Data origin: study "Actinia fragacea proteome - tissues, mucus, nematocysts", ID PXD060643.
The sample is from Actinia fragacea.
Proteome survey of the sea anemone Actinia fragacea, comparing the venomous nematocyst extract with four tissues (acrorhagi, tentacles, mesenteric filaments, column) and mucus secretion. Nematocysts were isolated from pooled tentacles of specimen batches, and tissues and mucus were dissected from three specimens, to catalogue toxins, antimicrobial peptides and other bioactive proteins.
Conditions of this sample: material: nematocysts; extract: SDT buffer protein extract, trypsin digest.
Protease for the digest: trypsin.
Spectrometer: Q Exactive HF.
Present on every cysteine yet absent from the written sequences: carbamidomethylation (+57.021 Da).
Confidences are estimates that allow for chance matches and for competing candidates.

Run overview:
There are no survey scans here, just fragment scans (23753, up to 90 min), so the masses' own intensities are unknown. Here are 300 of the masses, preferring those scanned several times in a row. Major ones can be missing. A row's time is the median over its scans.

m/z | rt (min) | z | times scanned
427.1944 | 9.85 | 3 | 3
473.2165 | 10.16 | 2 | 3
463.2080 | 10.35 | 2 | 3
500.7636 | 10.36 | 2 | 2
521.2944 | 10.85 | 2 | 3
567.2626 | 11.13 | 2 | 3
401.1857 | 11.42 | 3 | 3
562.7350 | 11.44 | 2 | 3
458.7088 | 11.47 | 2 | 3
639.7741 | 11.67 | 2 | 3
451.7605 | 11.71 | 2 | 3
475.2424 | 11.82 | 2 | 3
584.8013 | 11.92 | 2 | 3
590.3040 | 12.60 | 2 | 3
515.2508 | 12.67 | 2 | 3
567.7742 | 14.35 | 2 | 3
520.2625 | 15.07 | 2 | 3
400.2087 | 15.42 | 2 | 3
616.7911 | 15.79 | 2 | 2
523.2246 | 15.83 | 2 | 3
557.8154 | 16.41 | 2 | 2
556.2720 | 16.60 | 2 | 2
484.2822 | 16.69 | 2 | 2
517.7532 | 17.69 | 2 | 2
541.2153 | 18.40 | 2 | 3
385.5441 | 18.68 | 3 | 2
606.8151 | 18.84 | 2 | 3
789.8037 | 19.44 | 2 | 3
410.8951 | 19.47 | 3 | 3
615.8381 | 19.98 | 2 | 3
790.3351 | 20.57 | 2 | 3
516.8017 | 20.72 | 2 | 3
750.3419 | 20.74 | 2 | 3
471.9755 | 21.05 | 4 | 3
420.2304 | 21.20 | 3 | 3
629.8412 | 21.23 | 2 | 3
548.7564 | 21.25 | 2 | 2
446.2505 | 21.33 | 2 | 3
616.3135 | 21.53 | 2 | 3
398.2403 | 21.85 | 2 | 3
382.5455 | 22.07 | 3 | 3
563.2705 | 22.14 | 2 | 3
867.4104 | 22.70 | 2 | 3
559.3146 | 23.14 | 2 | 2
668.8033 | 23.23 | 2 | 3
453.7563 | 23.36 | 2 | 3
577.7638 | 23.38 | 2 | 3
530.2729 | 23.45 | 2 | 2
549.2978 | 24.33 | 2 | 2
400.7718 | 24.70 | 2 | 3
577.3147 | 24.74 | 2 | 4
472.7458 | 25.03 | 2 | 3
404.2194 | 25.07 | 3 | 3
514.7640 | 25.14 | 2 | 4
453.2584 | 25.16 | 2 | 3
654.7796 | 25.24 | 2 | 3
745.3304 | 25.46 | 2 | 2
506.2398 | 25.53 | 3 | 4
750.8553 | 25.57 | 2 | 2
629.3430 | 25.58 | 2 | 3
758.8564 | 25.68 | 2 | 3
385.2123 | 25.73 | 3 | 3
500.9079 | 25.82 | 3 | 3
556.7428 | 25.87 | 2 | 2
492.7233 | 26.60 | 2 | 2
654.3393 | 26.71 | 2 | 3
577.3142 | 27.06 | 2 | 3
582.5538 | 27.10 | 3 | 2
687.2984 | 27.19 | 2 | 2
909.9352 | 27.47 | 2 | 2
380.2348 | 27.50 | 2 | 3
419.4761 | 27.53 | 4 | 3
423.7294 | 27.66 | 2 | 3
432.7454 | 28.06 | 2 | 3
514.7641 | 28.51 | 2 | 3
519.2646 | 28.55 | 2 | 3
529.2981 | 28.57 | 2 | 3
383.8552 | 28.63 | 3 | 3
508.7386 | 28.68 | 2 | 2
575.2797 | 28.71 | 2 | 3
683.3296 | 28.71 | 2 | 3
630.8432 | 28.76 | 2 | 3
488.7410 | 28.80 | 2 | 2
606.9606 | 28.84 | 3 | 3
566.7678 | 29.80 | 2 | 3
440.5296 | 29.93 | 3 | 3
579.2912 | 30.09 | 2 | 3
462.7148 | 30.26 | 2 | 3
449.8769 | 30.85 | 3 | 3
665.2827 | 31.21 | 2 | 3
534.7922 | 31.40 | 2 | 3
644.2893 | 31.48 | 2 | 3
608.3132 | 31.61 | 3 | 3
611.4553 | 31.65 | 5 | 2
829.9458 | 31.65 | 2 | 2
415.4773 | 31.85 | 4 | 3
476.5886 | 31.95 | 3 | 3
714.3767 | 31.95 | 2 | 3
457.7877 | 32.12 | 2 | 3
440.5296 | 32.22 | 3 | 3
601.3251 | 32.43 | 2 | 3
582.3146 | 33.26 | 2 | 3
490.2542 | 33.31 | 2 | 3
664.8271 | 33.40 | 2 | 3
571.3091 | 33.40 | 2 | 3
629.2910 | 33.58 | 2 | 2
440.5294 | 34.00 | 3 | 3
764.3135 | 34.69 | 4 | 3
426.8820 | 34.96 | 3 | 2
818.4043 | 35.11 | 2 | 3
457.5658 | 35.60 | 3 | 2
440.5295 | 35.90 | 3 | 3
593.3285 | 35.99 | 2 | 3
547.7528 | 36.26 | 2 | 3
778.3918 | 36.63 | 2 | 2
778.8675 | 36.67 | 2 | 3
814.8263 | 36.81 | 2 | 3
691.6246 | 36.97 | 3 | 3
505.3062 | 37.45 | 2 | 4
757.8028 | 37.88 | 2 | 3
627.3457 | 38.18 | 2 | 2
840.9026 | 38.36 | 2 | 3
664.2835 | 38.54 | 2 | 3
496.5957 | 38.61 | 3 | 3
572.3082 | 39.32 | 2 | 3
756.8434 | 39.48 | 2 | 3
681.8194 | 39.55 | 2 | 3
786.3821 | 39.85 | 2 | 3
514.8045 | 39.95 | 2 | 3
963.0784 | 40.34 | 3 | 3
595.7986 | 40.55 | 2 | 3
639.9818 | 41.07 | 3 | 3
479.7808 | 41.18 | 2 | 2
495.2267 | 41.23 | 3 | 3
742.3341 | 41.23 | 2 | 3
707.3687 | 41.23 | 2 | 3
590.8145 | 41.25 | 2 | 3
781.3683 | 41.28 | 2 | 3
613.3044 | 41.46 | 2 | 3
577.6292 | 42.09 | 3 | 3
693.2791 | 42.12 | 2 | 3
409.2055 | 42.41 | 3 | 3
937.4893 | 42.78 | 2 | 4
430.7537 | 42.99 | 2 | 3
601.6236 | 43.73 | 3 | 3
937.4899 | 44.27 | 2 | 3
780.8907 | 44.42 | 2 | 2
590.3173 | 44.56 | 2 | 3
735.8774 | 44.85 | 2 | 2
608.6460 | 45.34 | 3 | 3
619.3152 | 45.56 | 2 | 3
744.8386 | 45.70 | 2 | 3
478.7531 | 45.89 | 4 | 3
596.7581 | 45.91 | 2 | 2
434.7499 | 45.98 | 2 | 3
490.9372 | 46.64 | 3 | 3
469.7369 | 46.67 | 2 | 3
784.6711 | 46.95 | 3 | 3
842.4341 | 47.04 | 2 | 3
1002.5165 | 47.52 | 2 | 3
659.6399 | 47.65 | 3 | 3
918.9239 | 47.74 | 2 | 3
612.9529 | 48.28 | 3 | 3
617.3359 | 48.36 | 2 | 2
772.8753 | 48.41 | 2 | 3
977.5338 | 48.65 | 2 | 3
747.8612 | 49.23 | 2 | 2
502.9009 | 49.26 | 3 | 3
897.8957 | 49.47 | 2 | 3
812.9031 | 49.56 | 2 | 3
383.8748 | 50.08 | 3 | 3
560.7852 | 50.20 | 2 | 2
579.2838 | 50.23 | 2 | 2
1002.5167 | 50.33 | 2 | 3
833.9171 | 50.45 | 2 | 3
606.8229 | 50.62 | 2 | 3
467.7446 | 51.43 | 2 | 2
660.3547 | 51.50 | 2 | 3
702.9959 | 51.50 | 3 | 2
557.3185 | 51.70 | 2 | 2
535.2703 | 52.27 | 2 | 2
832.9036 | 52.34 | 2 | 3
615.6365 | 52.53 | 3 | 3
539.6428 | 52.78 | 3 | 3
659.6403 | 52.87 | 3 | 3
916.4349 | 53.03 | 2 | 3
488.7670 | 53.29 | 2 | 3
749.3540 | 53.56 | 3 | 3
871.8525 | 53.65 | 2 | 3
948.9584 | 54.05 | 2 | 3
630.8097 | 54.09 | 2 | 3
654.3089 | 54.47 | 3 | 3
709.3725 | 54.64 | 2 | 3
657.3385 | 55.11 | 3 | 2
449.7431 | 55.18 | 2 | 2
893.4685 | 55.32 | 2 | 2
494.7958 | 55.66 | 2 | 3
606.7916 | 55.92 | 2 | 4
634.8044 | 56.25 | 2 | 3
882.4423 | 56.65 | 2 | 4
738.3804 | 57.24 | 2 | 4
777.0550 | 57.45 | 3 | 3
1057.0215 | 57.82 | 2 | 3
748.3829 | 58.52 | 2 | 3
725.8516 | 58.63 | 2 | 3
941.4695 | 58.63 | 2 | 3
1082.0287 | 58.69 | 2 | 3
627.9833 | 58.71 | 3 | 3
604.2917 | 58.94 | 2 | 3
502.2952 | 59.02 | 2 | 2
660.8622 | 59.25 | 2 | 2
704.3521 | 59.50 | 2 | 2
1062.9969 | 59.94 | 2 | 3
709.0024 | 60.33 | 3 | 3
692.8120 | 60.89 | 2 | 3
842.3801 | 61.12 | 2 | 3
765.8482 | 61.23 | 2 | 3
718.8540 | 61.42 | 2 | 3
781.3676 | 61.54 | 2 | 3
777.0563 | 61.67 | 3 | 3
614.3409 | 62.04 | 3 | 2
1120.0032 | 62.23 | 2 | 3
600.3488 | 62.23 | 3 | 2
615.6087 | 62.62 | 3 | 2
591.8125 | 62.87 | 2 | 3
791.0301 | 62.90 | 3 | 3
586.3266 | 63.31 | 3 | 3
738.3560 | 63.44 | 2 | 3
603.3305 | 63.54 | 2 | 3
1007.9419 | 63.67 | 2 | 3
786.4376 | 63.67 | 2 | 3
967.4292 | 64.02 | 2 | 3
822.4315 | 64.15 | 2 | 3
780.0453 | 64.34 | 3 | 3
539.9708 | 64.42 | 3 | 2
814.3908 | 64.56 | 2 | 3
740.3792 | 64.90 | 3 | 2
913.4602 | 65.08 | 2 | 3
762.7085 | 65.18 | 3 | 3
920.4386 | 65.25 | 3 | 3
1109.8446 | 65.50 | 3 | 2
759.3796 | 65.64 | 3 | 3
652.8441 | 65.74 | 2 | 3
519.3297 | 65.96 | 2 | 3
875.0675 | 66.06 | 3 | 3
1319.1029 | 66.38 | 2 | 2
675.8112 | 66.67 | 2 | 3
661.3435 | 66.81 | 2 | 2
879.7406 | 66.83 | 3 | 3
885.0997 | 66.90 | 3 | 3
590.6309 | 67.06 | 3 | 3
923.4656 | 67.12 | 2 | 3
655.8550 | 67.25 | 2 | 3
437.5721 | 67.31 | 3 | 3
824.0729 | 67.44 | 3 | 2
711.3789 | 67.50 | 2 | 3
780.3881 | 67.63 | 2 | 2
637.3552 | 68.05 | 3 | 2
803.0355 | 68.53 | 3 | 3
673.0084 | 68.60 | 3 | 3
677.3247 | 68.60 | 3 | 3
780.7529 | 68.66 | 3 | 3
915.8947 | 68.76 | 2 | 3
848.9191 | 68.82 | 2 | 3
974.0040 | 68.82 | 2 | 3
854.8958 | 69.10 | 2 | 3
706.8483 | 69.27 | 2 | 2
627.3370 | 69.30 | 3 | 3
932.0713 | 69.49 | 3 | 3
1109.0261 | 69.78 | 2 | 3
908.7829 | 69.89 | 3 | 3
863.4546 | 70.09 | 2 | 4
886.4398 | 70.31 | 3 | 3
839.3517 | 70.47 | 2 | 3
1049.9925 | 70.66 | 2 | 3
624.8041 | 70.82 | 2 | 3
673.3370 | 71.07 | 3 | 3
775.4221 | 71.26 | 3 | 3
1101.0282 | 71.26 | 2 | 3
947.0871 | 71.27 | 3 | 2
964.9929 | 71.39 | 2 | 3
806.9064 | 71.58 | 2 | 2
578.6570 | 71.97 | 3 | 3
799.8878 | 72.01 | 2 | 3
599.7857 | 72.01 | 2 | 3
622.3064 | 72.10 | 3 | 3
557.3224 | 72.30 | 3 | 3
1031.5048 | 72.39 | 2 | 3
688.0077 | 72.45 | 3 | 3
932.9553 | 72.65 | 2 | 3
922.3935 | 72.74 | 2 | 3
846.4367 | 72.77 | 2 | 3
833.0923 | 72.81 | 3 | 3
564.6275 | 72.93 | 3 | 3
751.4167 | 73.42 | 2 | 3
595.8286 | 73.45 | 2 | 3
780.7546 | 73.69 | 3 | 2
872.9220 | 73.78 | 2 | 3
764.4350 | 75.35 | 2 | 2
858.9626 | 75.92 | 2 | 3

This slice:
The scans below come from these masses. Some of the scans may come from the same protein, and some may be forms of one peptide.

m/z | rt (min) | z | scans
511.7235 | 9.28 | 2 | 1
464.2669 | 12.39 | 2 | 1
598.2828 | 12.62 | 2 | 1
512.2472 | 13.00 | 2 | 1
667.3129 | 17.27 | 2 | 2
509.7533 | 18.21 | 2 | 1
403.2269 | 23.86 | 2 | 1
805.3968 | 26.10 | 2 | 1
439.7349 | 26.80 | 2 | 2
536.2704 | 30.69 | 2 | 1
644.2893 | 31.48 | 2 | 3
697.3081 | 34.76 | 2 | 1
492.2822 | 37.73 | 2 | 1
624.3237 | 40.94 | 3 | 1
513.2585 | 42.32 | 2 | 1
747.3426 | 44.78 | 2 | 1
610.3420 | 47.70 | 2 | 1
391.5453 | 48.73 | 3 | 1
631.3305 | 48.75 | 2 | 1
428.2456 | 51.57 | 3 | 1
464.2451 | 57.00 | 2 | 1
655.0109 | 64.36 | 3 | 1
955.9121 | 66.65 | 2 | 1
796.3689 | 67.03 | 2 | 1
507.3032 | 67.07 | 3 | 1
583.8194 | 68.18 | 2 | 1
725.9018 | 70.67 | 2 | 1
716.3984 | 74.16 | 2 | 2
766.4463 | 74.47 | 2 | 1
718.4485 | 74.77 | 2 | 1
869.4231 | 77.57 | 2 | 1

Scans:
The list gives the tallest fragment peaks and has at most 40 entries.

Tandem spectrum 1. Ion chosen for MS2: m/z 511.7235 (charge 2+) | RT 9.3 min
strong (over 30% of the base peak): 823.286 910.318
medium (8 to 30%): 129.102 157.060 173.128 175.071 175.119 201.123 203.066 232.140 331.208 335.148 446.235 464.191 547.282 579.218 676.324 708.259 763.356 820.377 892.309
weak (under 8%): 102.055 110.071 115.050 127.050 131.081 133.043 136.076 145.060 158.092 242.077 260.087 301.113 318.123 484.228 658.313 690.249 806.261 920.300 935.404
Peak assignments: 102.055 [imm. E]; 158.092 [y_1-NH3]; 175.071 [a_2]; 175.119 [y_1]; 203.066 [b_2]; 232.140 [y_2]; 242.077 [b_3-H2O]; 260.087 [b_3]; 331.208 [y_3]; 446.235 [y_4]; 547.282 [y_5]; 658.313 [y_6-H2O]; 676.324 [y_6]; 763.356 [y_7]; 820.377 [y_8]; 935.404 [y_9]
Shortlist: {"SDGSETDVGR": "almost certain, 99%"}
Protein: Complement C3-like isoform X1 (LOC116308248, A0A6P8J3B6, Actinia tenebrosa)
Probably mixed in: ISDEDECR (2+), giving 201.123 [b_2]; 335.148 [y_2]; 464.191 [y_3]; 579.218 [y_4]; 708.259 [y_5]; 823.286 [y_6]; 910.318 [y_7]

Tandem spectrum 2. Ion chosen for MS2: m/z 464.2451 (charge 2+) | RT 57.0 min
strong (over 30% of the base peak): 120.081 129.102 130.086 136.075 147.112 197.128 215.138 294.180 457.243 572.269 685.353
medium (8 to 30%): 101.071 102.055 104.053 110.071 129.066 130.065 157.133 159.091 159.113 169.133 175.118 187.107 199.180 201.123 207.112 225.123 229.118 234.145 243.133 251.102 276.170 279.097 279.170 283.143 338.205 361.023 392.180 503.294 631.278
Peak assignments: 102.055 [a_1]; 120.081 [imm. F]; 129.102 [y_1-H2O]; 130.086 [y_1-NH3]; 136.075 [imm. Y]; 147.112 [y_1]; 201.123 [int(ID-CO)]; 215.138 [a_2]; 225.123 [b_2-H2O]; 229.118 [int(ID)]; 243.133 [b_2]; 251.102 [int(DY-CO)]; 276.170 [y_2-H2O]; 279.097 [int(DY)]; 294.180 [y_2]; 338.205 [b_3-H2O]; 392.180 [int(IDY)]; 457.243 [y_3]; 572.269 [y_4]; 685.353 [y_5]
Shortlist: {"ELIDYFK": "almost certain, 99%"}
Protein: E1 ubiquitin-activating enzyme (LOC116294644, A0A6P8HP33, Actinia tenebrosa)

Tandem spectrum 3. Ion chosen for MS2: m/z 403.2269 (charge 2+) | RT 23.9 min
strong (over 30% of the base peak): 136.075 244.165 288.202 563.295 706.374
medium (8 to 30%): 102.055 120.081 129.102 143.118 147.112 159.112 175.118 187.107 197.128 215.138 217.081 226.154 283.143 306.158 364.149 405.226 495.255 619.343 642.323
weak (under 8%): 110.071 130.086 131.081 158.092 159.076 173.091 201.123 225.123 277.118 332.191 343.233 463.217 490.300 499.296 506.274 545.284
Peak assignments: 102.055 [imm. E]; 120.081 [imm. F]; 129.102 [y_1-H2O]; 130.086 [y_1-NH3]; 147.112 [y_1]; 159.112 [a_2]; 187.107 [b_2]; 226.154 [y_2-H2O]; 244.165 [y_2]; 343.233 [y_3]; 364.149 [int(SEF)]; 463.217 [b_4]; 490.300 [y_4]; 619.343 [y_5]; 706.374 [y_6]
Shortlist: {"VSEFVPK": "almost certain, 99%"}
Protein: E1 ubiquitin-activating enzyme (LOC116294644, A0A6P8HP33, Actinia tenebrosa)

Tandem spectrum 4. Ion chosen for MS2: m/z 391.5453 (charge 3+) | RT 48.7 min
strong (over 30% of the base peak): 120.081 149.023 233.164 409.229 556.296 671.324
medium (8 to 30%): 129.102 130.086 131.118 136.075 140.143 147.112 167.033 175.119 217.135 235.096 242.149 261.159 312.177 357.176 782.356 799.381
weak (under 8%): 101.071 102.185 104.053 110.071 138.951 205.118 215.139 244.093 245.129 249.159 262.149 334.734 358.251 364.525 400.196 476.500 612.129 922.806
Peak assignments: 101.071 [imm. Q]; 110.071 [imm. H]; 120.081 [imm. F]; 175.119 [y_1]; 205.118 [y_3²⁺]; 217.135 [int(FP-CO)]; 233.164 [a_2]; 242.149 [int(LQ)]; 244.093 [int(QD)]; 245.129 [int(FP)]; 261.159 [b_2]; 312.177 [y_2]; 357.176 [int(LQD)]; 400.196 [y_6²⁺]; 409.229 [y_3]; 556.296 [y_4]; 671.324 [y_5]; 782.356 [y_6-NH3]; 799.381 [y_6]
Shortlist: {"LFLQDFPHR": "almost certain, 99%"}
Protein: Complement C3-like isoform X1 (LOC116308248, A0A6P8J3B6, Actinia tenebrosa)

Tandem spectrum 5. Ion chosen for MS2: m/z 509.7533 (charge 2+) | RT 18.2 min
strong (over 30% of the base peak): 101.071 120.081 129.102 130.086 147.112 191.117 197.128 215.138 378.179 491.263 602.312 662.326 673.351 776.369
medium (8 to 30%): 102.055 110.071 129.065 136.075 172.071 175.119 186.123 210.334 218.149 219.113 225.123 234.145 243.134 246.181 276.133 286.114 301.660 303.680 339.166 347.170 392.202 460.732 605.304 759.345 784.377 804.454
Peak assignments: 102.055 [a_1]; 129.102 [y_1-H2O]; 130.086 [y_1-NH3]; 147.112 [y_1]; 172.071 [int(NG)]; 215.138 [a_2]; 218.149 [y_2]; 225.123 [b_2-H2O]; 243.134 [b_2]; 286.114 [int(NGN)]; 339.166 [b_3-H2O]; 378.179 [y_3]; 491.263 [y_4]; 605.304 [y_5]; 662.326 [y_6]; 759.345 [y_7-NH3]; 776.369 [y_7]
Shortlist: {"ELNGNICAK": "almost certain, 99%"}
Protein: E1 ubiquitin-activating enzyme (LOC116294644, A0A6P8HP33, Actinia tenebrosa)

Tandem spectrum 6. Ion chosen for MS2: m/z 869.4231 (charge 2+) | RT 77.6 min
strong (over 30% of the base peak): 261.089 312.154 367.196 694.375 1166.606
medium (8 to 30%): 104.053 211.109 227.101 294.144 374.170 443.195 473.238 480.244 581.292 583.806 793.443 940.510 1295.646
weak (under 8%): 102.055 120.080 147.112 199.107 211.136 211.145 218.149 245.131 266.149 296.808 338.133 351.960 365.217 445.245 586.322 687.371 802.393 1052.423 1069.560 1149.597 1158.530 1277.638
Peak assignments: 102.055 [imm. E]; 104.053 [imm. M]; 120.080 [imm. F]; 147.112 [y_1]; 199.107 [int(EP-CO)]; 218.149 [y_2]; 227.101 [int(EP)]; 245.131 [int(LM)]; 261.089 [int(ME)]; 294.144 [b_3-H2O]; 312.154 [b_3]; 365.217 [y_3]; 374.170 [int(PEF)]; 443.195 [b_4]; 473.238 [int(PEFV)]; 480.244 [y_4]; 581.292 [y_5]; 583.806 [y_10²⁺]; 586.322 [int(PEFVI)]; 687.371 [int(PEFVIT)]; 694.375 [y_6]; 793.443 [y_7]; 940.510 [y_8]; 1069.560 [y_9]; 1166.606 [y_10]; 1277.638 [y_11-H2O]; 1295.646 [y_11]
Shortlist: {"(-17.03)-QSLMEPEFVITDFAK": "almost certain, 99%"}
Protein: E1 ubiquitin-activating enzyme (LOC116294644, A0A6P8HP33, Actinia tenebrosa)

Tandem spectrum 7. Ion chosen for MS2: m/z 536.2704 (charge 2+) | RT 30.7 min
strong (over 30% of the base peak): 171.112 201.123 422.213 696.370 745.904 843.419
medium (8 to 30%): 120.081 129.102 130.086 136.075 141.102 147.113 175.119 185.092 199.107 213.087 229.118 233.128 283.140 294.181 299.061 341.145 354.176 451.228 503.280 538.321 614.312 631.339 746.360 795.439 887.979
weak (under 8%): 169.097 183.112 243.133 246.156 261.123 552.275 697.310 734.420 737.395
Peak assignments: 129.102 [y_1-H2O]; 130.086 [y_1-NH3]; 147.113 [y_1]; 185.092 [int(PD-CO)]; 201.123 [a_2]; 213.087 [int(PD)]; 229.118 [b_2]; 341.145 [int(PDQ)]; 422.213 [y_8²⁺]; 503.280 [y_5]; 614.312 [y_6-NH3]; 631.339 [y_6]; 697.310 [b_7]; 746.360 [y_7]; 843.419 [y_8]
Shortlist: {"DIPDQGALDK": "almost certain, 99%"}
Protein: Complement C3-like isoform X1 (LOC116308248, A0A6P8J3B6, Actinia tenebrosa)

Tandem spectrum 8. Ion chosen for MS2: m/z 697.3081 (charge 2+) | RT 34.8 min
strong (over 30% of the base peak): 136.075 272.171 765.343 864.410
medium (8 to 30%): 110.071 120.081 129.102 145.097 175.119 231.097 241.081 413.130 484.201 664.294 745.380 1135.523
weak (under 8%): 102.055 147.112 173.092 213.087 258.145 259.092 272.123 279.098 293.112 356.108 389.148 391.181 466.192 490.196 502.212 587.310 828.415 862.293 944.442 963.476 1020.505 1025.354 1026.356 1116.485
Peak assignments: 102.055 [a_1]; 129.102 [y_1-H2O]; 147.112 [y_1]; 231.097 [a_2]; 241.081 [b_2-H2O]; 258.145 [y_2-H2O]; 259.092 [b_2]; 272.123 [int(DGV)]; 356.108 [b_3-H2O]; 389.148 [int(CLD)]; 391.181 [y_3]; 413.130 [b_4-H2O]; 490.196 [int(TCLD)]; 664.294 [y_5]; 765.343 [y_6]; 864.410 [y_7]; 963.476 [y_8]; 1020.505 [y_9]; 1135.523 [y_10]
Shortlist: {"EEDGVVTCLDEK": "almost certain, 99%"}
Protein: E1 ubiquitin-activating enzyme (LOC116294644, A0A6P8HP33, Actinia tenebrosa)

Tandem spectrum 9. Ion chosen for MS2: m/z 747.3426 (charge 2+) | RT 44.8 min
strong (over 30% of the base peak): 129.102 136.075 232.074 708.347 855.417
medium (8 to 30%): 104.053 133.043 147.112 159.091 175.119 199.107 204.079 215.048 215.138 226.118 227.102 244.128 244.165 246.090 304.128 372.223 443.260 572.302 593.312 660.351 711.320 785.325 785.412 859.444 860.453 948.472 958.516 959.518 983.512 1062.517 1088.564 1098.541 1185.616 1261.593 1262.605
Peak assignments: 104.053 [imm. M]; 129.102 [y_1-H2O]; 136.075 [imm. Y]; 147.112 [y_1]; 159.091 [imm. W]; 246.090 [b_2]; 372.223 [y_3]; 443.260 [y_4]; 572.302 [y_5]; 785.412 [y_7]; 948.472 [y_8]; 1062.517 [y_9]
Shortlist: {"MNWNYNVEAPQK": "almost certain, 99%"}
Protein: Kinesin-like protein KIF13B isoform X1 (LOC116295353, A0A6P8HUN4, Actinia tenebrosa)

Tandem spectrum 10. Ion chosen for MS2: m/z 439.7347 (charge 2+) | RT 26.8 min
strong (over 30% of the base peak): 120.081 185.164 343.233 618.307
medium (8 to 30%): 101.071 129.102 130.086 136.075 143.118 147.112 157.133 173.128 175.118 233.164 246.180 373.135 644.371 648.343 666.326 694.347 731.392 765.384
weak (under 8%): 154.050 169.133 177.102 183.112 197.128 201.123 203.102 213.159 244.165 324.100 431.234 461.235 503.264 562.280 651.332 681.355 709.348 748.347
Peak assignments: 120.081 [imm. F]; 129.102 [y_1-H2O]; 130.086 [y_1-NH3]; 147.112 [y_1]; 246.180 [y_2]; 373.135 [int(NEE)]; 651.332 [y_5]; 748.347 [y_6-NH3]; 765.384 [y_6]
Shortlist: {"LNEEFVK": "about even, 40%", "LFDEQVK": "about even, 40%", "FLDEQVK": "less likely, 5%"}
The evidence is split between these peptides.
Protein: E1 ubiquitin-activating enzyme (LOC116294644, A0A6P8HP33, Actinia tenebrosa), if the peptide is right

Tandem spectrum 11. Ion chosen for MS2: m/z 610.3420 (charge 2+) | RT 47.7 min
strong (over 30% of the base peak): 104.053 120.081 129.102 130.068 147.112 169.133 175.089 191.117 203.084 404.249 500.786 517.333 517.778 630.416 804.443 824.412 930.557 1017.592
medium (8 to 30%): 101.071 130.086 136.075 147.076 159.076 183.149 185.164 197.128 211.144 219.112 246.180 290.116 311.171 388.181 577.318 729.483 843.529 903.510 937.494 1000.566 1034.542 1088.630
Peak assignments: 104.053 [imm. M]; 129.102 [y_1-H2O]; 130.086 [y_1-NH3]; 147.112 [y_1]; 159.076 [int(AS)]; 175.089 [a_2]; 203.084 [b_2]; 290.116 [b_3]; 388.181 [int(SSNV)]; 404.249 [y_4]; 500.786 [y_10-NH3²⁺]; 517.333 [y_5]; 630.416 [y_6]; 729.483 [y_7]; 843.529 [y_8]; 930.557 [y_9]; 1000.566 [y_10-NH3]; 1017.592 [y_10]; 1088.630 [y_11]
Shortlist: {"MASSNVLISGLK": "almost certain, 99%"}
Protein: E1 ubiquitin-activating enzyme (LOC116294644, A0A6P8HP33, Actinia tenebrosa)

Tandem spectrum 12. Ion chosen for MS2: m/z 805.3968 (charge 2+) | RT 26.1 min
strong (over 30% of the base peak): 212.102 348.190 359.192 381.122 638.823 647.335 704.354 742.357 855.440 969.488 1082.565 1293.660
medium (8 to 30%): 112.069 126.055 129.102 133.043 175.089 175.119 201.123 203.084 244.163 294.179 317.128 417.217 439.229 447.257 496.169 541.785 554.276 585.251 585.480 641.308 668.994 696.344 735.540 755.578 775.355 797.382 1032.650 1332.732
Peak assignments: 175.089 [a_2]; 175.119 [y_1]; 203.084 [b_2]; 212.102 [int(NP)]; 317.128 [b_3]; 417.217 [y_3]; 439.229 [int(NPNL)]; 541.785 [y_9²⁺]; 554.276 [y_4]; 638.823 [y_11-NH3²⁺]; 641.308 [b_6]; 647.335 [y_11²⁺]; 704.354 [y_12²⁺]; 742.357 [y_6]; 855.440 [y_7]; 969.488 [b_9]; 1082.565 [y_9]; 1293.660 [y_11]
Shortlist: {"AMNPNLNITSHQNR": "almost certain, 99%"}
Protein: E1 ubiquitin-activating enzyme (LOC116294644, A0A6P8HP33, Actinia tenebrosa)

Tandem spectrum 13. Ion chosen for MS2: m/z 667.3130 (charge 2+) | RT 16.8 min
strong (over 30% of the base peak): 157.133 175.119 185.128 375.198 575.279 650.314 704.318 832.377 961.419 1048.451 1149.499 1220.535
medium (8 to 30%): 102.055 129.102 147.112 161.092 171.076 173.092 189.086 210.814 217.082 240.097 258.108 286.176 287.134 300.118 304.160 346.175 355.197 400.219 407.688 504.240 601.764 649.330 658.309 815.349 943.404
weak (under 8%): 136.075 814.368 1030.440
Peak assignments: 102.055 [imm. E]; 157.133 [a_2]; 161.092 [int(TS-CO)]; 171.076 [int(TS-H2O)]; 173.092 [int(AT)]; 175.119 [y_1]; 185.128 [b_2]; 189.086 [int(TS)]; 217.082 [int(SE)]; 240.097 [int(EQ-H2O)]; 258.108 [int(EQ)]; 286.176 [b_3]; 287.134 [y_2-NH3]; 304.160 [y_2]; 355.197 [b_4-H2O]; 375.198 [y_3]; 407.688 [y_7-H2O²⁺]; 504.240 [y_4]; 575.279 [y_5]; 601.764 [y_11-H2O²⁺]; 658.309 [parent-H2O²⁺]; 704.318 [y_6]; 814.368 [y_7-H2O]; 815.349 [y_7-NH3]; 832.377 [y_7]; 943.404 [y_8-H2O]; 961.419 [y_8]; 1030.440 [y_9-H2O]; 1048.451 [y_9]; 1149.499 [y_10]; 1220.535 [y_11]
Shortlist: {"IATSEQEAEAER": "almost certain, 99%"}
Protein: E1 ubiquitin-activating enzyme (LOC116294644, A0A6P8HP33, Actinia tenebrosa)

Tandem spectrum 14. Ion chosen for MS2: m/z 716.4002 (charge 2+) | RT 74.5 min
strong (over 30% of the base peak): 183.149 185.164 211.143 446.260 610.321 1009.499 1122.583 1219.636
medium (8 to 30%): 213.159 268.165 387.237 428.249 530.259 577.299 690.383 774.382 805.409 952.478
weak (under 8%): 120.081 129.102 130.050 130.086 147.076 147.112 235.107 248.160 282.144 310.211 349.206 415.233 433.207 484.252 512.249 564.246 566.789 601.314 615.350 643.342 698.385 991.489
Peak assignments: 120.081 [imm. F]; 129.102 [y_1-H2O]; 130.086 [y_1-NH3]; 147.112 [y_1]; 183.149 [int(IP-CO)]; 185.164 [a_2]; 211.143 [int(IP)]; 213.159 [b_2]; 248.160 [y_2]; 268.165 [int(PLG)]; 310.211 [b_3]; 349.206 [y_3]; 415.233 [int(PLGF)]; 428.249 [y_4-H2O]; 433.207 [int(LGFD)]; 446.260 [y_4]; 530.259 [int(PLGFD)]; 577.299 [y_5]; 601.314 [y_11-H2O²⁺]; 610.321 [y_11²⁺]; 643.342 [int(PLGFDL)]; 690.383 [y_6]; 805.409 [y_7]; 952.478 [y_8]; 991.489 [y_9-H2O]; 1009.499 [y_9]; 1122.583 [y_10]; 1219.636 [y_11]
Shortlist: {"VIPLGFDLMPTTK": "almost certain, 99%"}
Protein: Complement C3-like isoform X1 (LOC116308248, A0A6P8J3B6, Actinia tenebrosa)

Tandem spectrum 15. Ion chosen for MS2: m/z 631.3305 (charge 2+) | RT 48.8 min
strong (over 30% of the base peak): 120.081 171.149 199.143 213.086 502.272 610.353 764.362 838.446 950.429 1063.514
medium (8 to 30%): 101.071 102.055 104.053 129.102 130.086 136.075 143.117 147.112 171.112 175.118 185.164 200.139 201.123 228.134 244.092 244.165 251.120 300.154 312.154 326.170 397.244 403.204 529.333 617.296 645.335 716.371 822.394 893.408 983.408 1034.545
Peak assignments: 102.055 [imm. E]; 120.081 [imm. F]; 143.117 [int(LG-CO)]; 171.112 [int(LG)]; 171.149 [a_2]; 175.118 [y_1]; 199.143 [b_2]; 300.154 [int(LGE)]; 403.204 [y_3]; 502.272 [y_4]; 617.296 [y_5]; 764.362 [y_6]; 893.408 [y_7]; 950.429 [y_8]; 1063.514 [y_9]
Shortlist: {"VVLGEFDVNNR": "almost certain, 99%"}
Protein: A disintegrin and metalloproteinase with thrombospondin motifs adt-1-like isoform X1 (LOC116296579, A0A6P8I650, Actinia tenebrosa)

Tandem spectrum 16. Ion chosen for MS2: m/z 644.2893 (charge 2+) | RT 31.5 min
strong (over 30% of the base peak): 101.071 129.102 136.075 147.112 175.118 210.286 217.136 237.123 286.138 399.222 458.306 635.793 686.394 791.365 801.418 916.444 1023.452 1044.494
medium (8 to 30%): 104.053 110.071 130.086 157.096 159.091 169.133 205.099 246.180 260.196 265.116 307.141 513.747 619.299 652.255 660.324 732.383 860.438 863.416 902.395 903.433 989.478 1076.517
Peak assignments: 101.071 [imm. Q]; 104.053 [imm. M]; 129.102 [y_1-H2O]; 130.086 [y_1-NH3]; 136.075 [imm. Y]; 147.112 [y_1]; 237.123 [a_2]; 265.116 [b_2]; 660.324 [y_6]; 791.365 [y_7]; 1023.452 [y_9]
Shortlist: {"TYTMMGVQNDK": "highly likely, 90%"}
Protein: Kinesin-like protein KIF13B isoform X1 (LOC116295353, A0A6P8HUN4, Actinia tenebrosa)

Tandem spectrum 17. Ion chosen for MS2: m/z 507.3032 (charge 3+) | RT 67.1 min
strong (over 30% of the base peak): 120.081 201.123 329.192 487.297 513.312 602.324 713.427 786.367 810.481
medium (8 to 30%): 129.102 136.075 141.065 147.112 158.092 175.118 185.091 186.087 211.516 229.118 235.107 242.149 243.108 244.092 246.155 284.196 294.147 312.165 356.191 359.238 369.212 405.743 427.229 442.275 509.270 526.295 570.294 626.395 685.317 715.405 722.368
Peak assignments: 158.092 [a_2]; 175.118 [y_1]; 186.087 [b_2]; 242.149 [int(AGI)]; 243.108 [b_3]; 284.196 [int(IAV)]; 312.165 [y_3-NH3]; 329.192 [y_3]; 356.191 [b_4]; 369.212 [int(IAPS)]; 405.743 [y_8²⁺]; 427.229 [b_5]; 442.275 [y_4]; 509.270 [b_6-NH3]; 513.312 [y_5]; 526.295 [b_6]; 626.395 [y_6]; 713.427 [y_7]; 810.481 [y_8]
Shortlist: {"NAGIAVIAPSLAIPGR": "almost certain, 99%"}
Protein: Complement C3-like isoform X1 (LOC116308248, A0A6P8J3B6, Actinia tenebrosa)

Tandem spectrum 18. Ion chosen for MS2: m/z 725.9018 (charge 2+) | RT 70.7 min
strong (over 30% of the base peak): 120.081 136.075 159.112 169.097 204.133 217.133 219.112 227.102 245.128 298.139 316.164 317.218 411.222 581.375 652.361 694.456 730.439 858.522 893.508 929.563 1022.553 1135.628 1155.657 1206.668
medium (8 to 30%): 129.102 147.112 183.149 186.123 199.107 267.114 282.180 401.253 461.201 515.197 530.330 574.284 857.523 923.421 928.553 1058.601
Peak assignments: 120.081 [imm. F]; 129.102 [y_1-H2O]; 136.075 [imm. Y]; 147.112 [y_1]; 169.097 [int(PA)]; 186.123 [y_2-H2O]; 204.133 [y_2]; 217.133 [a_2]; 245.128 [b_2]; 282.180 [int(PAL)]; 316.164 [b_3]; 317.218 [y_3]; 411.222 [int(PALE)]; 530.330 [y_5]; 574.284 [int(PALEY)]; 652.361 [y_12²⁺]; 730.439 [y_7]; 893.508 [y_8]; 1022.553 [y_9]; 1135.628 [y_10]; 1206.668 [y_11]
Shortlist: {"FPALEYTVNVLGK": "almost certain, 99%"}
Protein: Complement C3-like isoform X1 (LOC116308248, A0A6P8J3B6, Actinia tenebrosa)
Probably mixed in: YMPEAYLPPVLR (2+), giving 581.375 [y_5]; 694.456 [y_6]; 857.523 [y_7]; 928.553 [y_8]

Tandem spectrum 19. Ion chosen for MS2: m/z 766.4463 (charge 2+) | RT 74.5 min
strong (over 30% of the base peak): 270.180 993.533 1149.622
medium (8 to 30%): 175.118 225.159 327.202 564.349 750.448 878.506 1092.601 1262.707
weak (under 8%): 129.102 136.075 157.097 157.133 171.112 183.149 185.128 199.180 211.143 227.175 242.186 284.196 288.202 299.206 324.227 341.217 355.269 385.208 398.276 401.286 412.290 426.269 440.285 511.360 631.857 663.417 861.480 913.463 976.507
Peak assignments: 129.102 [a_2]; 136.075 [imm. Y]; 157.097 [b_2]; 171.112 [int(GI)]; 175.118 [y_1]; 199.180 [int(IL-CO)]; 227.175 [int(IL)]; 242.186 [a_3]; 270.180 [b_3]; 284.196 [int(GIL)]; 288.202 [y_2]; 341.217 [int(GILG)]; 385.208 [int(LGVD)]; 401.286 [y_3]; 412.290 [a_5]; 440.285 [b_5]; 564.349 [y_4]; 631.857 [y_11²⁺]; 663.417 [y_5]; 750.448 [y_6]; 861.480 [y_7-NH3]; 878.506 [y_7]; 976.507 [y_8-NH3]; 993.533 [y_8]; 1092.601 [y_9]; 1149.622 [y_10]; 1262.707 [y_11]
Shortlist: {"VGILGVDQSVYLLR": "almost certain, 99%"}
Protein: Complement C3-like isoform X1 (LOC116308248, A0A6P8J3B6, Actinia tenebrosa)

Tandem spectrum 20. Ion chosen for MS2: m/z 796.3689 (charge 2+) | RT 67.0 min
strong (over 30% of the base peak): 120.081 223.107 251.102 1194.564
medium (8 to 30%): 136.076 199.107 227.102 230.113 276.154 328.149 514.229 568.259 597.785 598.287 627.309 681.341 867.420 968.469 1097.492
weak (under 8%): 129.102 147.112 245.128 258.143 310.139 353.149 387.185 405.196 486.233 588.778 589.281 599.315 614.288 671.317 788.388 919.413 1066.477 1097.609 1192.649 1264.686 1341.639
Peak assignments: 120.081 [imm. F]; 129.102 [y_1-H2O]; 136.076 [imm. Y]; 147.112 [y_1]; 199.107 [int(PE-CO)]; 223.107 [a_2]; 227.102 [int(PE)]; 245.128 [int(FP)]; 251.102 [b_2]; 258.143 [y_2-H2O]; 276.154 [y_2]; 310.139 [int(PET-H2O)]; 328.149 [int(PET)]; 387.185 [y_3-H2O]; 405.196 [y_3]; 514.229 [int(PETW)]; 568.259 [y_4]; 588.778 [y_9-H2O²⁺]; 589.281 [y_9-H2O²⁺ M+1]; 597.785 [y_9²⁺]; 598.287 [y_9²⁺ M+1]; 627.309 [int(PETWI)]; 671.317 [y_10²⁺]; 681.341 [y_5]; 867.420 [y_6]; 968.469 [y_7]; 1194.564 [y_9]; 1341.639 [y_10]
Shortlist: {"SYFPETWIYEEK": "almost certain, 99%"}
Protein: Complement C3-like isoform X1 (LOC116308248, A0A6P8J3B6, Actinia tenebrosa)

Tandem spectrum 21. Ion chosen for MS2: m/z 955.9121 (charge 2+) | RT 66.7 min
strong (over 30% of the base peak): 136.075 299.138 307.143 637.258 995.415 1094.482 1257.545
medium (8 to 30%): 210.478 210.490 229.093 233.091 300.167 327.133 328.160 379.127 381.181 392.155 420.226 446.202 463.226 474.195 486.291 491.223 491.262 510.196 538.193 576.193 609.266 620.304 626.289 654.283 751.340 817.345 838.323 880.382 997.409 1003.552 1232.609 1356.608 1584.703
Peak assignments: 136.075 [imm. Y]; 229.093 [int(GGN)]; 299.138 [a_2]; 307.143 [y_2]; 327.133 [b_2]; 328.160 [int(GGNV)]; 392.155 [int(YGGN)]; 420.226 [y_3]; 491.262 [y_4]; 538.193 [b_5-NH3]; 620.304 [y_5]; 626.289 [a_6]; 637.258 [b_6-NH3]; 654.283 [b_6]; 751.340 [y_6]; 817.345 [b_7]; 880.382 [y_7]; 995.415 [y_8]; 1094.482 [y_9]; 1257.545 [y_10]; 1356.608 [y_11]; 1584.703 [y_14]
Shortlist: {"YYGGNVYVDEMEALCK": "highly likely, 90%"}
Protein: Serine hydroxymethyltransferase (LOC116294984, A0A6P8HQA2, Actinia tenebrosa)

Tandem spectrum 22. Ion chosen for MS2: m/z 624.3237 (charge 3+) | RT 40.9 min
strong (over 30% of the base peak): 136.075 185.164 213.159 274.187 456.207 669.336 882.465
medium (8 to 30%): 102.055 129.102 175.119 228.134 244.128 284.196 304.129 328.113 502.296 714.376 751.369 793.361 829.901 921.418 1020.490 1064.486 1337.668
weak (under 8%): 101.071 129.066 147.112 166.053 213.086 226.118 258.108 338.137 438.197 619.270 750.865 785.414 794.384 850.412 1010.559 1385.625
Peak assignments: 136.075 [imm. Y]; 175.119 [y_1]; 185.164 [a_2]; 213.086 [int(PD)]; 213.159 [b_2]; 244.128 [int(DK)]; 274.187 [y_2]; 284.196 [b_3]; 328.113 [int(PDD)]; 456.207 [int(PDDK)]; 502.296 [y_4]; 669.336 [y_12²⁺]; 714.376 [y_6]; 750.865 [y_13²⁺]; 751.369 [y_13²⁺ M+1]; 785.414 [y_7]; 794.384 [y_14²⁺]; 829.901 [y_15²⁺]; 882.465 [y_8]; 1010.559 [y_9]; 1337.668 [y_12]
Shortlist: {"VIASYPDDKPAPN(+0.98)IDVR": "almost certain, 98%"}
Protein: Complement C3-like isoform X1 (LOC116308248, A0A6P8J3B6, Actinia tenebrosa)

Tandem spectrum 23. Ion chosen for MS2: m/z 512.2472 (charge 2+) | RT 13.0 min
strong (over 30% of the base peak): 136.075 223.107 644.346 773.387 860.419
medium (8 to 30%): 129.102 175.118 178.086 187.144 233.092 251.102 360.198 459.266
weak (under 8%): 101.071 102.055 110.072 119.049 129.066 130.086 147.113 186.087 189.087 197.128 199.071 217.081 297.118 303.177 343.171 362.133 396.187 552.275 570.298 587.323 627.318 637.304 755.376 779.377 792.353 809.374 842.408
Peak assignments: 101.071 [imm. Q]; 102.055 [imm. E]; 136.075 [imm. Y]; 175.118 [y_1]; 186.087 [int(GQ)]; 189.087 [int(SE-CO)]; 199.071 [int(SE-H2O)]; 217.081 [int(SE)]; 223.107 [a_2]; 233.092 [b_2-H2O]; 251.102 [b_2]; 303.177 [y_2]; 343.171 [y_3-NH3]; 360.198 [y_3]; 362.133 [b_3-H2O]; 459.266 [y_4]; 570.298 [y_5-NH3]; 587.323 [y_5]; 627.318 [y_6-NH3]; 644.346 [y_6]; 755.376 [y_7-H2O]; 773.387 [y_7]; 842.408 [y_8-H2O]; 860.419 [y_8]
Shortlist: {"YSEGQVGQR": "almost certain, 99%"}
Protein: Serine hydroxymethyltransferase (LOC116294984, A0A6P8HQA2, Actinia tenebrosa)

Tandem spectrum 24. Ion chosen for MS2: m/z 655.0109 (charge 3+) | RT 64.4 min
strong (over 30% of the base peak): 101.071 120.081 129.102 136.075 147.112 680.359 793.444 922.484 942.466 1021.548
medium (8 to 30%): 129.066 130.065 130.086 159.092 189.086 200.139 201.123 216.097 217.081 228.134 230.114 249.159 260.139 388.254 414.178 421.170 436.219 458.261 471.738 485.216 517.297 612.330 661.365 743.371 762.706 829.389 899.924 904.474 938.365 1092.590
Peak assignments: 101.071 [imm. Q]; 129.102 [y_1-H2O]; 130.086 [y_1-NH3]; 136.075 [imm. Y]; 147.112 [y_1]; 189.086 [a_2]; 217.081 [b_2]; 388.254 [y_3]; 414.178 [int(PGMQ)]; 421.170 [int(YEQ)]; 436.219 [b_8²⁺]; 458.261 [b_4]; 471.738 [b_9²⁺]; 485.216 [int(PGMQA)]; 517.297 [y_4]; 612.330 [b_6]; 680.359 [y_5]; 743.371 [b_7]; 793.444 [y_6]; 904.474 [y_7-H2O]; 922.484 [y_7]; 942.466 [b_9]; 1021.548 [y_8]; 1092.590 [y_9]
Shortlist: {"TDKLPGMQAVEIYEQIK": "almost certain, 99%"}
Protein: E1 ubiquitin-activating enzyme (LOC116294644, A0A6P8HP33, Actinia tenebrosa)

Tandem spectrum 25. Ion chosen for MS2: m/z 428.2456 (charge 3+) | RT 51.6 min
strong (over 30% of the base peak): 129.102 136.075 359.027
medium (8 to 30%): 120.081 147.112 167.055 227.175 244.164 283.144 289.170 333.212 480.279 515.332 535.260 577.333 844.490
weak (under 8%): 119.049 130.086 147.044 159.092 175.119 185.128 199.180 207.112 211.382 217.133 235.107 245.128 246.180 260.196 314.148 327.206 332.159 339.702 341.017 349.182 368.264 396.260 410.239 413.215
Peak assignments: 120.081 [imm. F]; 129.102 [y_1-H2O]; 130.086 [y_1-NH3]; 136.075 [imm. Y]; 147.112 [y_1]; 246.180 [y_2]; 283.144 [a_2]; 289.170 [y_5²⁺]; 314.148 [int(PFS-H2O)]; 332.159 [int(PFS)]; 333.212 [y_3]; 396.260 [int(KPGL)]; 480.279 [y_4]; 577.333 [y_5]; 844.490 [y_8]
Shortlist: {"YFKPGLPFSVK": "almost certain, 99%"}
Protein: Complement C3-like isoform X1 (LOC116308248, A0A6P8J3B6, Actinia tenebrosa)

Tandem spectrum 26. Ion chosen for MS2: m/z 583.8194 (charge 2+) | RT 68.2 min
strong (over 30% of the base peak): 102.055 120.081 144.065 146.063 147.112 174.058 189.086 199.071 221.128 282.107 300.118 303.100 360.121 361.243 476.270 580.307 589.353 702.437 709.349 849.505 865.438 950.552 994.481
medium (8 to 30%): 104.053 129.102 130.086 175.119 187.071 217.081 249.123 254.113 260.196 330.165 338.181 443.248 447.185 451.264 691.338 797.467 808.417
Peak assignments: 120.081 [imm. F]; 129.102 [y_1-H2O]; 130.086 [y_1-NH3]; 147.112 [y_1]; 189.086 [a_2]; 199.071 [b_2-H2O]; 217.081 [b_2]; 221.128 [int(TF-CO)]; 249.123 [int(TF)]; 260.196 [y_2]; 300.118 [b_3-H2O]; 330.165 [int(LDT)]; 361.243 [y_3]; 443.248 [int(ILDT)]; 447.185 [b_4-H2O]; 476.270 [y_4]; 589.353 [y_5]; 702.437 [y_6]; 849.505 [y_7]; 950.552 [y_8]
Shortlist: {"DTTFILDTLK": "almost certain, 99%"}
Protein: E1 ubiquitin-activating enzyme (LOC116294644, A0A6P8HP33, Actinia tenebrosa)

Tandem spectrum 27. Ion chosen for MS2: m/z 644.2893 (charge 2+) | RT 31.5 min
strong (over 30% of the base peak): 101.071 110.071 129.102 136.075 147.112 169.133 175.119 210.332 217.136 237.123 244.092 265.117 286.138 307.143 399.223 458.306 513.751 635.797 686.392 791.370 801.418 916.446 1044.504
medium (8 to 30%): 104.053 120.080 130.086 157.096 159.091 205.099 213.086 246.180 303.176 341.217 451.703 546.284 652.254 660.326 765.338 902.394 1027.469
Same precursor as scan 16 and at about the same time. Recurring here: scan 16's b_2, y_1, y_6 and y_7.
Peak assignments: 101.071 [imm. Q]; 104.053 [imm. M]; 129.102 [y_1-H2O]; 130.086 [y_1-NH3]; 136.075 [imm. Y]; 147.112 [y_1]; 237.123 [a_2]; 265.117 [b_2]; 660.326 [y_6]; 791.370 [y_7]
Shortlist: {"TYTMMGVQNDK": "highly likely, 90%"}
Protein: Kinesin-like protein KIF13B isoform X1 (LOC116295353, A0A6P8HUN4, Actinia tenebrosa)

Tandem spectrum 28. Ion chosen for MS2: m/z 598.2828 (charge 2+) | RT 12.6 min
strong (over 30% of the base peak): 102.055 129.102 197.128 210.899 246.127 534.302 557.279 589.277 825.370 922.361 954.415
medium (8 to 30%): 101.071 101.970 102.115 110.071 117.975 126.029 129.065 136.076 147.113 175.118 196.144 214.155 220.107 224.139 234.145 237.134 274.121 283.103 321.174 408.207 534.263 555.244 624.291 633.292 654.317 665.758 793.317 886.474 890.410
Peak assignments: 101.071 [a_1]; 102.055 [imm. E]; 129.102 [y_1-H2O]; 147.113 [y_1]; 214.155 [a_2]; 224.139 [b_2-H2O]; 234.145 [y_2]; 321.174 [y_3]; 408.207 [y_4]; 534.263 [y_10²⁺]; 555.244 [y_5]; 589.277 [parent-H2O²⁺]; 624.291 [b_6-NH3]; 654.317 [y_6]; 825.370 [y_8]; 954.415 [y_9]
Shortlist: {"QLEGNVM(+15.99)SSSK": "almost certain, 99%"}
Protein: Protein CASC4-like isoform X1 (LOC116302212, A0A6P8IKI6, Actinia tenebrosa)

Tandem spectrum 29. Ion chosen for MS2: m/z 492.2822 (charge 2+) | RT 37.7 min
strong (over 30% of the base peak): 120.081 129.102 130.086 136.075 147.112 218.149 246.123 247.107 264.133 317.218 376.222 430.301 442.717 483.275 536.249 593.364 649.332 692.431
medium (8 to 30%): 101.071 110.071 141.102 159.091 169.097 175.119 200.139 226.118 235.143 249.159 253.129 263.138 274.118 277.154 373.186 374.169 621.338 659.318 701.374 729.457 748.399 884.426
Peak assignments: 101.071 [a_1]; 129.102 [y_1-H2O]; 130.086 [y_1-NH3]; 136.075 [imm. Y]; 147.112 [y_1]; 200.139 [y_2-H2O]; 218.149 [y_2]; 235.143 [int(YV-CO)]; 249.159 [int(YL-CO)]; 263.138 [int(YV)]; 264.133 [a_2]; 274.118 [b_2-H2O]; 277.154 [int(YL)]; 317.218 [y_3]; 373.186 [b_3-H2O]; 374.169 [b_3-NH3]; 376.222 [int(VYL)]; 430.301 [y_4]; 483.275 [parent-H2O²⁺]; 536.249 [b_4-H2O]; 593.364 [y_5]; 649.332 [b_5-H2O]; 692.431 [y_6]; 748.399 [b_6-H2O]
Shortlist: {"QYVYLVAK": "almost certain, 99%"}
Protein: Complement C3-like isoform X1 (LOC116308248, A0A6P8J3B6, Actinia tenebrosa)

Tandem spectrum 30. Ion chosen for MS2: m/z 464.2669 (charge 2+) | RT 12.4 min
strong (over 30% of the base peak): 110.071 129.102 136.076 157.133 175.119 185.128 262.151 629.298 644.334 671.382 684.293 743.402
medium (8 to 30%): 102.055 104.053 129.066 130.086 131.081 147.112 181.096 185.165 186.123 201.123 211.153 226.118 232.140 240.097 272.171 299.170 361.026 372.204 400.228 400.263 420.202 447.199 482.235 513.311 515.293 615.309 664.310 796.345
Peak assignments: 102.055 [imm. E]; 129.102 [y_1-H2O]; 130.086 [y_1-NH3]; 147.112 [y_1]; 157.133 [a_2]; 185.128 [b_2]; 372.204 [y_6²⁺]; 400.263 [y_3]; 515.293 [y_4]; 644.334 [y_5]; 743.402 [y_6]
Shortlist: {"ALVEDRPK": "almost certain, 99%"}
Protein: E1 ubiquitin-activating enzyme (LOC116294644, A0A6P8HP33, Actinia tenebrosa)

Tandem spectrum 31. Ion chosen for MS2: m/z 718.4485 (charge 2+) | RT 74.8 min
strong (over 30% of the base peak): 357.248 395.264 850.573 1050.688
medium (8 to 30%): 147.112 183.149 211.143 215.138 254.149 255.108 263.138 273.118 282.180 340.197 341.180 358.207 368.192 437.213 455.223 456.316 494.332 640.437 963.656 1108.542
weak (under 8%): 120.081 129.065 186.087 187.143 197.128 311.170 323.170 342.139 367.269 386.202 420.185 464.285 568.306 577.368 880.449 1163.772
Peak assignments: 129.065 [b_2]; 147.112 [y_1]; 183.149 [int(LP-CO)]; 186.087 [b_3]; 197.128 [int(VP)]; 211.143 [int(LP)]; 255.108 [b_4-H2O]; 273.118 [b_4]; 282.180 [int(PIA)]; 357.248 [y_3]; 358.207 [a_5]; 368.192 [b_5-H2O]; 386.202 [b_5]; 395.264 [int(LPIA)]; 455.223 [b_6-H2O]; 456.316 [y_4]; 494.332 [int(PIAIV)]; 568.306 [b_7-H2O]; 640.437 [y_6]; 850.573 [y_8]; 963.656 [y_9]; 1050.688 [y_10]; 1163.772 [y_11]
Shortlist: {"AGGSLSLPIAIVPIK": "almost certain, 99%"}
Protein: Complement C3-like isoform X1 (LOC116308248, A0A6P8J3B6, Actinia tenebrosa)

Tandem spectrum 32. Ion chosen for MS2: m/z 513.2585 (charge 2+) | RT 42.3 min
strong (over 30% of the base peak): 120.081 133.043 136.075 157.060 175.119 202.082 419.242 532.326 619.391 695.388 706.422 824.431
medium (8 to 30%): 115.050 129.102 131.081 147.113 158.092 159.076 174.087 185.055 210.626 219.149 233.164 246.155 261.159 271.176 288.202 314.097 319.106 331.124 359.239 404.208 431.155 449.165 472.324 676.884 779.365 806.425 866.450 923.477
Peak assignments: 136.075 [imm. Y]; 158.092 [y_1-NH3]; 174.087 [a_2]; 175.119 [y_1]; 185.055 [b_2-NH3]; 202.082 [b_2]; 271.176 [y_2-NH3]; 288.202 [y_2]; 314.097 [b_3-NH3]; 331.124 [b_3]; 404.208 [y_6-NH3²⁺]; 419.242 [y_3]; 532.326 [y_4]; 695.388 [y_5]; 806.425 [y_6-H2O]; 824.431 [y_6]
Shortlist: {"SNEYLMLR": "almost certain, 99%"}
Protein: Complement C3-like isoform X1 (LOC116308248, A0A6P8J3B6, Actinia tenebrosa)

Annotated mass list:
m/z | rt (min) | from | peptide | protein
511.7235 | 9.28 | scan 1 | SDGSETDVGR | Complement C3-like isoform X1 (A0A6P8J3B6)
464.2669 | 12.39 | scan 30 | ALVEDRPK | E1 ubiquitin-activating enzyme (A0A6P8HP33)
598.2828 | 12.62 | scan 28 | QLEGNVM(+15.99)SSSK | Protein CASC4-like isoform X1 (A0A6P8IKI6)
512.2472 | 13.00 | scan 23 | YSEGQVGQR | Serine hydroxymethyltransferase (A0A6P8HQA2)
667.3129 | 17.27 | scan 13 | IATSEQEAEAER | E1 ubiquitin-activating enzyme (A0A6P8HP33)
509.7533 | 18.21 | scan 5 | ELNGNICAK | E1 ubiquitin-activating enzyme (A0A6P8HP33)
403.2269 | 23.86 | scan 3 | VSEFVPK | E1 ubiquitin-activating enzyme (A0A6P8HP33)
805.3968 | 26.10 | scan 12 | AMNPNLNITSHQNR | E1 ubiquitin-activating enzyme (A0A6P8HP33)
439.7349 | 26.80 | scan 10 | LNEEFVK (only a guess) | E1 ubiquitin-activating enzyme (A0A6P8HP33), if the peptide is right
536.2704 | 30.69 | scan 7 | DIPDQGALDK | Complement C3-like isoform X1 (A0A6P8J3B6)
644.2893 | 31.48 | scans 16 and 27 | TYTMMGVQNDK | Kinesin-like protein KIF13B isoform X1 (A0A6P8HUN4)
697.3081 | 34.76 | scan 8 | EEDGVVTCLDEK | E1 ubiquitin-activating enzyme (A0A6P8HP33)
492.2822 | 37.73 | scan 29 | QYVYLVAK | Complement C3-like isoform X1 (A0A6P8J3B6)
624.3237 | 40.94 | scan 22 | VIASYPDDKPAPN(+0.98)IDVR | Complement C3-like isoform X1 (A0A6P8J3B6)
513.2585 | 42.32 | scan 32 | SNEYLMLR | Complement C3-like isoform X1 (A0A6P8J3B6)
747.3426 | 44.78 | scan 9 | MNWNYNVEAPQK | Kinesin-like protein KIF13B isoform X1 (A0A6P8HUN4)
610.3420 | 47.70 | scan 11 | MASSNVLISGLK | E1 ubiquitin-activating enzyme (A0A6P8HP33)
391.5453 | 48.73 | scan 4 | LFLQDFPHR | Complement C3-like isoform X1 (A0A6P8J3B6)
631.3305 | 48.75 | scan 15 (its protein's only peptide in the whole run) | VVLGEFDVNNR | A disintegrin and metalloproteinase with thrombospondin motifs adt-1-like isoform X1 (A0A6P8I650) (rests on one peptide)
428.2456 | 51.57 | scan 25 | YFKPGLPFSVK | Complement C3-like isoform X1 (A0A6P8J3B6)
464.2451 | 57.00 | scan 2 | ELIDYFK | E1 ubiquitin-activating enzyme (A0A6P8HP33)
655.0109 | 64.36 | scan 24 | TDKLPGMQAVEIYEQIK | E1 ubiquitin-activating enzyme (A0A6P8HP33)
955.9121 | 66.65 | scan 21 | YYGGNVYVDEMEALCK | Serine hydroxymethyltransferase (A0A6P8HQA2)
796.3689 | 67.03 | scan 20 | SYFPETWIYEEK | Complement C3-like isoform X1 (A0A6P8J3B6)
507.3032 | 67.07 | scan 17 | NAGIAVIAPSLAIPGR | Complement C3-like isoform X1 (A0A6P8J3B6)
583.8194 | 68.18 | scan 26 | DTTFILDTLK | E1 ubiquitin-activating enzyme (A0A6P8HP33)
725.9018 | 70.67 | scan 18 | FPALEYTVNVLGK | Complement C3-like isoform X1 (A0A6P8J3B6)
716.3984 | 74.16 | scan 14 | VIPLGFDLMPTTK | Complement C3-like isoform X1 (A0A6P8J3B6)
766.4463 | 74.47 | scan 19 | VGILGVDQSVYLLR | Complement C3-like isoform X1 (A0A6P8J3B6)
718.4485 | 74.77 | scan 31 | AGGSLSLPIAIVPIK | Complement C3-like isoform X1 (A0A6P8J3B6)
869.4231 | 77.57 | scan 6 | (-17.03)-QSLMEPEFVITDFAK | E1 ubiquitin-activating enzyme (A0A6P8HP33)

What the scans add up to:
- Scans 1, 4, 7, 14, 17, 18, 19, 20, 22, 25, 29, 31 and 32: 13 peptides of Complement C3-like isoform X1 (LOC116308248, A0A6P8J3B6, Actinia tenebrosa). These scans cover residues 76-84, 111-128, 170-182, 378-405, 413-422, 485-492, 597-609, 614-627, 662-677, 787-798 and 925-939 of its 979 residues.
- Scans 2, 3, 5, 6, 8, 11, 12, 13, 24, 26 and 30: 11 peptides of E1 ubiquitin-activating enzyme (LOC116294644, A0A6P8HP33, Actinia tenebrosa). These scans cover residues 76-87, 233-244, 314-328, 370-378, 541-554, 679-695, 697-704, 786-795, 799-805, 810-821 and 977-983 of its 1063 residues. Scan 10 may belong here too.
- Scans 9, 16 and 27: 2 peptides of Kinesin-like protein KIF13B isoform X1 (LOC116295353, A0A6P8HUN4, Actinia tenebrosa). These scans cover residues 102-112 and 954-965 of its 1846 residues.
- Scans 21 and 23: 2 peptides of Serine hydroxymethyltransferase (LOC116294984, A0A6P8HQA2, Actinia tenebrosa). These scans cover residues 66-90 of its 473 residues.